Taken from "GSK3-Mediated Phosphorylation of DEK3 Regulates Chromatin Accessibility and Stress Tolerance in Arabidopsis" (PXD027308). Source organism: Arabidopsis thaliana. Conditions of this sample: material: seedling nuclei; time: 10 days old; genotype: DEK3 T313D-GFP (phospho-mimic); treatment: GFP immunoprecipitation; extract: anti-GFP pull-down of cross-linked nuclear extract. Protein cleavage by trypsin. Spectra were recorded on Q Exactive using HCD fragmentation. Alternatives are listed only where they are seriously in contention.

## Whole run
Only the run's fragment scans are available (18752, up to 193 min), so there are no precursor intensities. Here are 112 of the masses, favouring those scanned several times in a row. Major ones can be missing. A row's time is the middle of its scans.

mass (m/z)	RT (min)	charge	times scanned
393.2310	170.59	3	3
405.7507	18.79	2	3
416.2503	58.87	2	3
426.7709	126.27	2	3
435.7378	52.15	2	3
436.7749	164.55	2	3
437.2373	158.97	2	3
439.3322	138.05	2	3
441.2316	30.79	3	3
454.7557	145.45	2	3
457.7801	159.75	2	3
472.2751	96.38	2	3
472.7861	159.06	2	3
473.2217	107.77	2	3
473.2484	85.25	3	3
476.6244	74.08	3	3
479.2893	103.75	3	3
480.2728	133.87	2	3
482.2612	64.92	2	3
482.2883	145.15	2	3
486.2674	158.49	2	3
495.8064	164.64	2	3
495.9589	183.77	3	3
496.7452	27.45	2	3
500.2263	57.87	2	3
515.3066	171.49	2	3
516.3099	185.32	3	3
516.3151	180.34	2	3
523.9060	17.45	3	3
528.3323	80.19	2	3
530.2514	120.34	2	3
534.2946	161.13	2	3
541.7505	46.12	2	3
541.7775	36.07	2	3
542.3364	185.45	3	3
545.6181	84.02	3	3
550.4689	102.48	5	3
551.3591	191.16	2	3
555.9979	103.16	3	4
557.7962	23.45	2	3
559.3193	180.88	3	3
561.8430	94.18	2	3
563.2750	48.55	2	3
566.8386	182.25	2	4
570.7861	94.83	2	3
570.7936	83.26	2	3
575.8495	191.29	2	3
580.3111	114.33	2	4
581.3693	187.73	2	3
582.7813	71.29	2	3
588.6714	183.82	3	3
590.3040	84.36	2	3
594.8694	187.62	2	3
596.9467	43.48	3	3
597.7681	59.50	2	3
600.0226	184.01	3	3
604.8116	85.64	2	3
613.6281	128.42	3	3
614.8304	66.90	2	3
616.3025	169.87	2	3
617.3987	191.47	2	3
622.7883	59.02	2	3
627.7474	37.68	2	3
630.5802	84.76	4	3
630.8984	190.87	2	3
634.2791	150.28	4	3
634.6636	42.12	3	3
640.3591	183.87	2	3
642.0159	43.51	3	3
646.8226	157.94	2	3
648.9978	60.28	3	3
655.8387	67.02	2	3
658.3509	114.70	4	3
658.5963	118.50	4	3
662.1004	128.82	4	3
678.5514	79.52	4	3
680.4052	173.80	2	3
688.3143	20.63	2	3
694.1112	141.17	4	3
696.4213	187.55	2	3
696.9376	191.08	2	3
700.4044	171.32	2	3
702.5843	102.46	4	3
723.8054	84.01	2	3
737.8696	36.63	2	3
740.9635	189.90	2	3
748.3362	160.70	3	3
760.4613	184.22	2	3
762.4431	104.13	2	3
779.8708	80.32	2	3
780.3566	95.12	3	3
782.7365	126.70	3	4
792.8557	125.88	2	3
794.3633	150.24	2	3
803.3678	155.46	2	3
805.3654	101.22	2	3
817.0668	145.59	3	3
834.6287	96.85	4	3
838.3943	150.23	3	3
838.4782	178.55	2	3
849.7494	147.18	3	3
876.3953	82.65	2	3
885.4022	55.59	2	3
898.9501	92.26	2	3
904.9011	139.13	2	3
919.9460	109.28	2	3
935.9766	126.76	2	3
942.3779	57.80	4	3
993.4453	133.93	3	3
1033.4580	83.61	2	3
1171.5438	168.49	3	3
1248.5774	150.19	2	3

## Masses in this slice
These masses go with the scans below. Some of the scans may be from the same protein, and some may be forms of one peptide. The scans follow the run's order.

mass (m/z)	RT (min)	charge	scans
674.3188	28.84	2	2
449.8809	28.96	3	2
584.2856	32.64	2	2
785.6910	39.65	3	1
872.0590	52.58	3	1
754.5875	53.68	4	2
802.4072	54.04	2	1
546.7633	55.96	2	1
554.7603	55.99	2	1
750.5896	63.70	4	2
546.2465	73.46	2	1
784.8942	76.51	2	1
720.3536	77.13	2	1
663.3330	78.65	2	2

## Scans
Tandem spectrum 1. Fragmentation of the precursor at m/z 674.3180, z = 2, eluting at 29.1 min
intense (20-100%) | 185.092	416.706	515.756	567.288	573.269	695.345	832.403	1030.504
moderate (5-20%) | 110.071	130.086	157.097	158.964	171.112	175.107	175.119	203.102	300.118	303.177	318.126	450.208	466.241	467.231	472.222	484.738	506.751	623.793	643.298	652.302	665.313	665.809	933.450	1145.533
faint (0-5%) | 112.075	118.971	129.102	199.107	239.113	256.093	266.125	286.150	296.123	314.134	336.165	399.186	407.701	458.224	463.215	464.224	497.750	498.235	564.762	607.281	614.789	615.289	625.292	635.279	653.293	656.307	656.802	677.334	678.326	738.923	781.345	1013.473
Sequence: TTDPTHQTYQR
Est. probability: 99%
Identified fragments:
y1	175.119
y2	303.177
y3	466.241
y4	567.288
y5	695.345
y6	832.403
y6^2	416.706
y7	933.450
y7^2	467.231
y8	1030.504
y8^2	515.756
y9	1145.533
y9^2	573.269
y10^2	623.793
b2	203.102
b3	318.126
b6	653.293
b7	781.345
y2-17	286.150
y5-18	677.334
y5-17	678.326
y6-18^2	407.701
y7-18^2	458.224
y8-17	1013.473
y8-18^2	506.751
y9-17^2	564.762
y10-18^2	614.789
b2-18	185.092
b3-18	300.118
b6-18	635.279
a2	175.107
a6	625.292
p-18^2	665.313
p-17^2	665.809
internal PT-28	171.112
internal PT	199.107
internal TH	239.113
internal HQ	266.125
internal TDP-18	296.123
internal TDP	314.134
internal PTH	336.165
internal PTHQ	464.224
immonium H	110.071
y10-18^2 isotope	615.289

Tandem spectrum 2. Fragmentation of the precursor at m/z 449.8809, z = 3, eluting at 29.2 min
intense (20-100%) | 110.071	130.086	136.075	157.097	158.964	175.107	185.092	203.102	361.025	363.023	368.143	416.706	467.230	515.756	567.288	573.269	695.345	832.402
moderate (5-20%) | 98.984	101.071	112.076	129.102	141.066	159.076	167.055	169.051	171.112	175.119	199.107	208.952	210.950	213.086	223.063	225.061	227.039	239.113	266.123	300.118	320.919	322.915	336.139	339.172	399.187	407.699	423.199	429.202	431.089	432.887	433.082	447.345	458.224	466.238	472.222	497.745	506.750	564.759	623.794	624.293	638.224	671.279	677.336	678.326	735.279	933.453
Same neutral mass as scan 1, in a different charge state and at about the same time. The peaks in common include that scan's y5, y6, y6^2, y7, y7^2, y8^2, y9^2 and y10^2.
Sequence: TTDPTHQTYQR
Est. probability: 99%
Identified fragments:
y1	175.119
y3	466.238
y4	567.288
y5	695.345
y6	832.402
y6^2	416.706
y7	933.453
y7^2	467.230
y8^2	515.756
y9^2	573.269
y10^2	623.794
b2	203.102
y5-18	677.336
y5-17	678.326
y5-18^2	339.172
y6-18^2	407.699
y7-18^2	458.224
y8-18^2	506.750
y9-17^2	564.759
b2-18	185.092
b3-18	300.118
a2	175.107
internal PT-28	171.112
internal PT	199.107
internal DP	213.086
internal TH	239.113
internal HQ	266.123
immonium Q	101.071
immonium H	110.071
immonium Y	136.075
y10^2 isotope	624.293

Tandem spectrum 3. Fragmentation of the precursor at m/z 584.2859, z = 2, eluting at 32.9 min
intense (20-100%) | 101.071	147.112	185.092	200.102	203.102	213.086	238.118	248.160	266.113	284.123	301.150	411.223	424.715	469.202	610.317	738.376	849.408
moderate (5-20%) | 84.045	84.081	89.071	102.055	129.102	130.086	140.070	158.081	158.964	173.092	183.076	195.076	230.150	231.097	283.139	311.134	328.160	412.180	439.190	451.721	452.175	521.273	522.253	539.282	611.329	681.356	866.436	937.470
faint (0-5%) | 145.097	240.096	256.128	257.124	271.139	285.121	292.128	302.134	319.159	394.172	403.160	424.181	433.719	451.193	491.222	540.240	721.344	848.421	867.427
Sequence: ETAQGAAQYTK
Est. probability: 99%
Identified fragments:
y1	147.112
y2	248.160
y3	411.223
y4	539.282
y5	610.317
y6	681.356
y7	738.376
y8	866.436
y8^2	433.719
y9	937.470
b2	231.097
b3	302.134
y1-18	129.102
y1-17	130.086
y2-18	230.150
y4-18	521.273
y4-17	522.253
y7-17	721.344
y8-18	848.421
y8-17	849.408
y8-18^2	424.715
b2-18	213.086
b3-18	284.123
b4-18	412.180
b5-18	469.202
b6-18	540.240
a1	102.055
a2	203.102
internal TA-28	145.097
internal TA	173.092
internal AQ	200.102
internal AQG	257.124
internal AAQ	271.139
internal TAQ-18	283.139
internal QY	292.128
internal TAQ	301.150
internal AQGA	328.160
immonium E-18	84.045
immonium K-17	84.081
immonium Q	101.071

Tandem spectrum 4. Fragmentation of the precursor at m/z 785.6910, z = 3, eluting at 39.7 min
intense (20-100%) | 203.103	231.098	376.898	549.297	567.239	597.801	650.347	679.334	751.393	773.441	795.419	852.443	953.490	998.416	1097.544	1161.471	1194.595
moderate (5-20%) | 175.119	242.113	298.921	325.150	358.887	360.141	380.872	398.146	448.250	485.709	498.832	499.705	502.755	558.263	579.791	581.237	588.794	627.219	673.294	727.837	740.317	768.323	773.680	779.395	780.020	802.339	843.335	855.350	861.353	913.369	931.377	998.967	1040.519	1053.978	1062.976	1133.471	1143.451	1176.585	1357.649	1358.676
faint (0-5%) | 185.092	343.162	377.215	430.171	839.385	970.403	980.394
Sequence: TEEEDKEHYPGSTTTTTATTR
Est. probability: 99%
Identified fragments:
y1	175.119
y3	377.215
y4	448.250
y5	549.297
y6	650.347
y7	751.393
y8	852.443
y9	953.490
y10	1040.519
y11	1097.544
y12	1194.595
y12^2	597.801
y13	1357.649
y13^2	679.334
y19^2	1062.976
b2	231.098
b3	360.141
b7	861.353
b8	998.416
b8^2	499.705
b9	1161.471
b9^2	581.237
y12-18	1176.585
y12-18^2	588.794
y19-18^2	1053.978
b7-18	843.335
b8-18	980.394
b9-18	1143.451
a2	203.103
a9	1133.471
p-17^3	780.020
internal PGS	242.113
internal PGST	343.162
internal EHY	430.171
internal KEHY	558.263

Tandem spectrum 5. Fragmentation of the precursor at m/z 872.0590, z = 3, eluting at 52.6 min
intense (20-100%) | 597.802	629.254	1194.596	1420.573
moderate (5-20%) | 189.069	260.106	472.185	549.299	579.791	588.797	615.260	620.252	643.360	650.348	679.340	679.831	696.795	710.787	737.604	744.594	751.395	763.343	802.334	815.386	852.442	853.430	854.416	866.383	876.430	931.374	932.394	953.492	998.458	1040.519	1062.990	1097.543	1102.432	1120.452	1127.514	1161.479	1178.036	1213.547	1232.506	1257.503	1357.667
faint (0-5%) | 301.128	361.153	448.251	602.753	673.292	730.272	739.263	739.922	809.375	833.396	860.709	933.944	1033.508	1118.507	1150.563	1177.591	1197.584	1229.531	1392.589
Compared with scan 4, this peptide measures about 259.10 Da heavier. Shared peaks include scan 4's y9, y10, y11, y12, y12^2, y13, y13^2 and y19^2. Moved by the same mass, divided by the ion's charge: scan 4's b7 to 1120.452 (b10 here), b8 to 1257.503 (b11 here), b8^2 to 629.254 (b11^2 here), b9 to 1420.573 (b12 here), b9^2 to 710.787 (b12^2 here).
Sequence: GMATEEEDKEHYPGSTTTTTATTR
Est. probability: 99%
Identified fragments:
y4	448.251
y5	549.299
y6	650.348
y7	751.395
y8	852.442
y9	953.492
y10	1040.519
y11	1097.543
y12	1194.596
y12^2	597.802
y13	1357.667
y13^2	679.340
y16^2	876.430
y17^2	933.944
y18^2	998.458
y19^2	1062.990
y20^2	1127.514
y21^2	1178.036
y22^2	1213.547
y22^3	809.375
b2	189.069
b3	260.106
b4	361.153
b10	1120.452
b11	1257.503
b11^2	629.254
b12	1420.573
b12^2	710.787
b17^2	932.394
y12-18^2	588.797
y20-18^2	1118.507
b5-18	472.185
b7-18	730.272
b10-18	1102.432
b11-18^2	620.252
b22-17^2	1161.479
p-17^3	866.383
internal HY	301.128

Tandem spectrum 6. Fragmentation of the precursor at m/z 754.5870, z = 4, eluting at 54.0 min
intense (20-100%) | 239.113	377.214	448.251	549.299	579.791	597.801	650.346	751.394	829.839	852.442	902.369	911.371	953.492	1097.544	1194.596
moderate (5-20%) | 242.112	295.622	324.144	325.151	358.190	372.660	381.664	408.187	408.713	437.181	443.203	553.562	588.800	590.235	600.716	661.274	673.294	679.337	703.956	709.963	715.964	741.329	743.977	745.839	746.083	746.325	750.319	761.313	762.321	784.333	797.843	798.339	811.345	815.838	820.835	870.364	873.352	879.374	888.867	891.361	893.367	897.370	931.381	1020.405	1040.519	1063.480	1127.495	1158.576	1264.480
Relative to scan 5, the neutral mass is about 401.16 Da heavier. Shared peaks include scan 5's y7, y8, y9, y10, y11, y12, y12^2 and y13^2. Shifted by that mass, divided by the ion's charge: that scan's b2 to 590.235 (b5 here), b3 to 661.274 (b6 here), b4 to 762.321 (b7 here), b11^2 to 829.839 (b14^2 here), b12^2 to 911.371 (b15^2 here).
Sequence: HTFGM[+15.9949]ATEEEDKEHYPGSTTTTTATTR
Est. probability: 99%
Identified fragments:
y3	377.214
y4	448.251
y5	549.299
y6	650.346
y7	751.394
y8	852.442
y9	953.492
y10	1040.519
y11	1097.544
y12	1194.596
y12^2	597.801
y13^2	679.337
b2	239.113
b4	443.203
b5	590.235
b5^2	295.622
b6	661.274
b7	762.321
b7^2	381.664
b8	891.361
b9	1020.405
b11	1264.480
b13^2	761.313
b14^2	829.839
b14^3	553.562
b15^2	911.371
y12-18^2	588.800
b7-18^2	372.660
b8-18	873.352
b8-18^2	437.181
b14-18^2	820.835
b15-18^2	902.369
a3	358.190
internal PGS	242.112

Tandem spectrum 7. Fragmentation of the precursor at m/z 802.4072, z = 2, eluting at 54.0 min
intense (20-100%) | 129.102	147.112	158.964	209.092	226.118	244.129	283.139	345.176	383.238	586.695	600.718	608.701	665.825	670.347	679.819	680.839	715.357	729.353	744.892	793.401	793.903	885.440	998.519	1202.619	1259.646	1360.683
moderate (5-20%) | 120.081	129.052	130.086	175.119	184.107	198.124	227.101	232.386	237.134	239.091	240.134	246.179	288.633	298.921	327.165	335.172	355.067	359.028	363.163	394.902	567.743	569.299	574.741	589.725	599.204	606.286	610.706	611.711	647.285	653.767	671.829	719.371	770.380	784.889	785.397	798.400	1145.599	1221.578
Sequence: DKTGGFLSQTGEHVK
Est. probability: 99%
Identified fragments:
y1	147.112
y2	246.179
y3	383.238
y5	569.299
y6	670.347
y7	798.400
y8	885.440
y9	998.519
y10	1145.599
y11	1202.619
y12	1259.646
y13	1360.683
y13^2	680.839
y14^2	744.892
b2	244.129
b3	345.176
b6	606.286
b7	719.371
b12	1221.578
b13^2	679.819
b14^2	729.353
y1-18	129.102
y1-17	130.086
y13-18^2	671.829
b2-18	226.118
b2-17	227.101
b3-18	327.165
p-18^2	793.401
p-17^2	793.903
internal HV	237.134
internal TGGF	363.163
immonium F	120.081

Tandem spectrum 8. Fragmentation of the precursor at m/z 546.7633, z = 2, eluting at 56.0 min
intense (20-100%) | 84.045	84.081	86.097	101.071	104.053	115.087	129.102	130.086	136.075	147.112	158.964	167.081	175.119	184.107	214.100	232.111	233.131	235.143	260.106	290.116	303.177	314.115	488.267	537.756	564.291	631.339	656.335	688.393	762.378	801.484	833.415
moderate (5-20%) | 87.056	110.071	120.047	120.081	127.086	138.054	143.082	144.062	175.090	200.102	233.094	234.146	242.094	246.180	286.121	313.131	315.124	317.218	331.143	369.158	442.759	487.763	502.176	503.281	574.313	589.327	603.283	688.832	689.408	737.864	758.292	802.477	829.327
Sequence: QMAMGAADAVK
Est. probability: 99%
Identified fragments:
y1	147.112
y2	246.180
y3	317.218
y5	503.281
y6	574.313
y7	631.339
y8	762.378
y9	833.415
b2	260.106
b3	331.143
y1-18	129.102
y1-17	130.086
b2-18	242.094
b3-18	313.131
b3-17	314.115
b5-17	502.176
b8-18	758.292
b9-18	829.327
a1	101.071
a2	232.111
p-18^2	537.756
internal GAA	200.102
immonium Q-17	84.045
immonium K-17	84.081
immonium M	104.053

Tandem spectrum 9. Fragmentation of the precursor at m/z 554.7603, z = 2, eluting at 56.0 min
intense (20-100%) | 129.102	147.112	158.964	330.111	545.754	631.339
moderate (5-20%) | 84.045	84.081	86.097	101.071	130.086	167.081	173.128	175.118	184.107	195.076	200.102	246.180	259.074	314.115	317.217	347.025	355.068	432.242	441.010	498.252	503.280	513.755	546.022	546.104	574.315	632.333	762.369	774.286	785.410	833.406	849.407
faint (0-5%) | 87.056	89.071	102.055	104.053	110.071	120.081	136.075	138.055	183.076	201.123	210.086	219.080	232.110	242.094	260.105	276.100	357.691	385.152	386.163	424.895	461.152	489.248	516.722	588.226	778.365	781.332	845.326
Compared with scan 8, the neutral mass is about 15.99 Da heavier. The peaks in common include scan 8's y1, y2, y3, y5, y6, y7 and y9. Shifted by that mass: that scan's b2 to 276.100.
Sequence: QM[+15.9949]AMGAADAVK
Est. probability: 70%
Other contenders: QMAM[+15.9949]GAADAVK (prob. 25%)
The site of the modification is ambiguous.
Identified fragments (first sequence):
y1	147.112
y2	246.180
y3	317.217
y4	432.242
y5	503.280
y6	574.315
y7	631.339
y9	833.406
b2	276.100
y1-18	129.102
y1-17	130.086
b2-17	259.074
b3-17	330.111
b4-17	461.152
b6-18	588.226
b8-18	774.286
b9-18	845.326
a1	101.071
p-18^2	545.754
internal GAA	200.102
internal AMG	260.105
immonium Q-17	84.045
immonium K-17	84.081
immonium M	104.053

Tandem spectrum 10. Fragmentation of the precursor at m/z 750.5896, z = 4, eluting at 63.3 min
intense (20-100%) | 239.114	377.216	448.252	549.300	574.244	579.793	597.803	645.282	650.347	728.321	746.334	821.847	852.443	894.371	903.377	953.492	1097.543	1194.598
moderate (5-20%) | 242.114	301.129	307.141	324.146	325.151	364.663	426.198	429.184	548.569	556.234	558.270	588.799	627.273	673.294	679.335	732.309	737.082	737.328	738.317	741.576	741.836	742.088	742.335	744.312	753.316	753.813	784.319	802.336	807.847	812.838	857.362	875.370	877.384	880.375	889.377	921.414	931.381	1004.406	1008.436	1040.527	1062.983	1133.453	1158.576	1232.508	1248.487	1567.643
Against scan 6, this peptide measures about 15.99 Da lighter. Shared peaks include scan 6's y6, y8, y9, y10, y11, y12, y12^2 and y13^2. Shifted by that mass: that scan's b5 to 574.244, b6 to 645.282, b7 to 746.334, b8 to 875.370, b11 to 1248.487.
Sequence: HTFGMATEEEDKEHYPGSTTTTTATTR
Est. probability: 99%
Identified fragments:
y3	377.216
y4	448.252
y5	549.300
y6	650.347
y8	852.443
y9	953.492
y10	1040.527
y11	1097.543
y12	1194.598
y12^2	597.803
y13^2	679.335
y19^2	1062.983
b2	239.114
b5	574.244
b6	645.282
b7	746.334
b8	875.370
b10	1133.453
b11	1248.487
b13^2	753.316
b14^2	821.847
b15^2	903.377
y12-18^2	588.799
b5-18	556.234
b6-18	627.273
b7-18	728.321
b7-18^2	364.663
b8-18	857.362
b8-18^2	429.184
b13-18^2	744.312
b14-18^2	812.838
b15-18^2	894.371
internal PGS	242.114
internal HY	301.129
internal KEHY	558.270
b13^2 isotope	753.813

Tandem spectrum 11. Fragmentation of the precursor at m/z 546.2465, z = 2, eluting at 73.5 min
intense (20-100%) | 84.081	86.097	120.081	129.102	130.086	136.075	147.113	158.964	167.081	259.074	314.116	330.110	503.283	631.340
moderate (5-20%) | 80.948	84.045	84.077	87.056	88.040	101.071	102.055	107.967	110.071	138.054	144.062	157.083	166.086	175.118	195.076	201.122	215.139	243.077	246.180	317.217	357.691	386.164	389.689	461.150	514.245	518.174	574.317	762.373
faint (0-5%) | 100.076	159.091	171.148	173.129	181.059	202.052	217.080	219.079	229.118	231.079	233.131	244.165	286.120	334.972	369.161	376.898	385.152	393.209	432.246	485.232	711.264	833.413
Relative to scan 8, this peptide measures about 1.03 Da lighter. Recurring here: scan 8's y1, y2, y3, y5, y6, y7, y8 and y9. Moved by the same mass: that scan's b2 to 259.074, b3 to 330.110.
Sequence: [-17.0265]-QM[+15.9949]AMGAADAVK
Est. probability: 98%
Identified fragments:
y1	147.113
y2	246.180
y3	317.217
y4	432.246
y5	503.283
y6	574.317
y7	631.340
y8	762.373
y9	833.413
b2	259.074
b3	330.110
b4	461.150
b5	518.174
y1-18	129.102
y1-17	130.086
b2-64	195.076
a1	84.045
a2	231.079
p-64^2	514.245
immonium K-17	84.081
immonium D	88.040
immonium Q	101.071

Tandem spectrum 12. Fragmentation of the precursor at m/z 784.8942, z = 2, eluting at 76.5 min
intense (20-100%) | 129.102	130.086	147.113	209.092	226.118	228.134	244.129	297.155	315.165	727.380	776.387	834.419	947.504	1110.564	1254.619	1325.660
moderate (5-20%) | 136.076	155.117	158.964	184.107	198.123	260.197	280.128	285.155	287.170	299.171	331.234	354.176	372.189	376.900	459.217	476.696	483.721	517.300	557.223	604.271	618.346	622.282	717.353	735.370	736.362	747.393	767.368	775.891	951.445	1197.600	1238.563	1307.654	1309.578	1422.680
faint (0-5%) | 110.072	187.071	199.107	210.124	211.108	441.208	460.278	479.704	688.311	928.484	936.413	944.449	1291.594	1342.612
Sequence: DKAGSYLSETGEAIK
Est. probability: 99%
Identified fragments:
y1	147.113
y2	260.197
y3	331.234
y4	460.278
y5	517.300
y6	618.346
y7	747.393
y8	834.419
y9	947.504
y10	1110.564
y11	1197.600
y12	1254.619
y13	1325.660
y14^2	727.380
b2	244.129
b3	315.165
b4	372.189
b5	459.217
b6	622.282
b7	735.370
b9	951.445
b12	1238.563
b13	1309.578
b14	1422.680
y1-18	129.102
y1-17	130.086
y13-18	1307.654
b2-18	226.118
b3-18	297.155
b4-18	354.176
b5-18	441.208
b6-18	604.271
b7-18	717.353
b13-18	1291.594
a3	287.170
p-18^2	775.891
p-17^2	776.387
internal GE	187.071
immonium Y	136.076

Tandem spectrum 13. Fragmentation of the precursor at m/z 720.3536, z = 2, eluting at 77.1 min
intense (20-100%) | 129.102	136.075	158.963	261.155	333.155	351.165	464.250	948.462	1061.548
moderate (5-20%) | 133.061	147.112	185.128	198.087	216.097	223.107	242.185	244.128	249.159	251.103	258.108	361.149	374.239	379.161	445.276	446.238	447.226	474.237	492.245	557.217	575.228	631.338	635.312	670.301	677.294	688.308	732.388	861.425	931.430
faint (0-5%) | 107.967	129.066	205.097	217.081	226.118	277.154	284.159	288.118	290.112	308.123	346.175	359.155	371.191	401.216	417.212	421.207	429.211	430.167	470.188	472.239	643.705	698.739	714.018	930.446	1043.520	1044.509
Sequence: AGSYLSETGEAIKN
Est. probability: 99%
Identified fragments:
y1	133.061
y2	261.155
y3	374.239
y4	445.276
y6	631.338
y7	732.388
y8	861.425
y9	948.462
y10	1061.548
b2	129.066
b3	216.097
b4	379.161
b5	492.245
y2-17	244.128
y9-18	930.446
y9-17	931.430
b3-18	198.087
b4-18	361.149
b5-18	474.237
a4	351.165
a5	464.250
internal AI	185.128
internal SE	217.081
internal SY-28	223.107
internal IK	242.185
internal YL-28	249.159
internal SY	251.103
internal GEA	258.108
internal YL	277.154
internal ETG	288.118
internal GSY-18	290.112
internal GSY	308.123
internal TGEA	359.155
internal GEAI	371.191
internal GSYL	421.207
immonium Y	136.075

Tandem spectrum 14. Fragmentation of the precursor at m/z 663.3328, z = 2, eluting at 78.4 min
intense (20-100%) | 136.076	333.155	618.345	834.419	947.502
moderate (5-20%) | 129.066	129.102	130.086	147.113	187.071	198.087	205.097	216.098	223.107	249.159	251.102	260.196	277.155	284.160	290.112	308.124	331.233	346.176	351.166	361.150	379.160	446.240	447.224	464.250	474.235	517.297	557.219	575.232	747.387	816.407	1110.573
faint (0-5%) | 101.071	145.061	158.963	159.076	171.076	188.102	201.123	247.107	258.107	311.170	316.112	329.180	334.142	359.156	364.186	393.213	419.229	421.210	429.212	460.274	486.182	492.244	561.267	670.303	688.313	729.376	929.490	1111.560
Relative to scan 13, the neutral mass is about 114.04 Da lighter. Recurring here: scan 13's b2, b3, b4 and b5. Shifted by that mass: that scan's y2 to 147.113 (y1 here), y3 to 260.196 (y2 here), y4 to 331.233 (y3 here), y6 to 517.297 (y5 here), y7 to 618.345 (y6 here).
Sequence: AGSYLSETGEAIK
Est. probability: 99%
Identified fragments:
y1	147.113
y2	260.196
y3	331.233
y4	460.274
y5	517.297
y6	618.345
y7	747.387
y8	834.419
y9	947.502
y10	1110.573
b2	129.066
b3	216.098
b4	379.160
b5	492.244
y1-18	129.102
y1-17	130.086
y7-18	729.376
y8-18	816.407
y9-18	929.490
b3-18	198.087
b4-18	361.150
b5-18	474.235
b6-18	561.267
a2	101.071
a3	188.102
a4	351.166
a5	464.250
internal GS	145.061
internal TG	159.076
internal GE	187.071
internal LS	201.123
internal SY-28	223.107
internal YL-28	249.159
internal SY	251.102
internal GEA	258.107
internal YL	277.155
internal GSY-18	290.112
internal GSY	308.124
internal SYL-18	346.176
internal TGEA	359.156
internal SYL	364.186
internal GSYL	421.210
immonium Y	136.076

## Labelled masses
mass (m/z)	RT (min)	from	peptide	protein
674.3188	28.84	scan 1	TTDPTHQTYQR	LEA29
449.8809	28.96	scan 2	TTDPTHQTYQR	LEA29
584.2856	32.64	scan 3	ETAQGAAQYTK	LEA29
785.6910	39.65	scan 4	TEEEDKEHYPGSTTTTTATTR	LEA29
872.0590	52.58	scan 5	GMATEEEDKEHYPGSTTTTTATTR	LEA29
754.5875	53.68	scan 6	HTFGM[+15.9949]ATEEEDKEHYPGSTTTTTATTR	LEA29
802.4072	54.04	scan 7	DKTGGFLSQTGEHVK	LEA29
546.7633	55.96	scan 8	QMAMGAADAVK	LEA29
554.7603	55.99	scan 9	QM[+15.9949]AMGAADAVK (site uncertain)	LEA29
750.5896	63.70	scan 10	HTFGMATEEEDKEHYPGSTTTTTATTR	LEA29
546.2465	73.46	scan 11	[-17.0265]-QM[+15.9949]AMGAADAVK	LEA29
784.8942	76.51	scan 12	DKAGSYLSETGEAIK	LEA29
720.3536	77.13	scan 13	AGSYLSETGEAIKN	LEA29
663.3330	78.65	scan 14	AGSYLSETGEAIK	LEA29

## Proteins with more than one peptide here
- Scans 1, 2, 3, 4, 5, 6, 7, 8, 9, 10, 11, 12, 13 and 14: 10 peptides of Late embryogenesis abundant protein 29 (LEA29, Q9LW12). These scans cover residues 117-132, 143-153 and 161-224 of its 225 residues.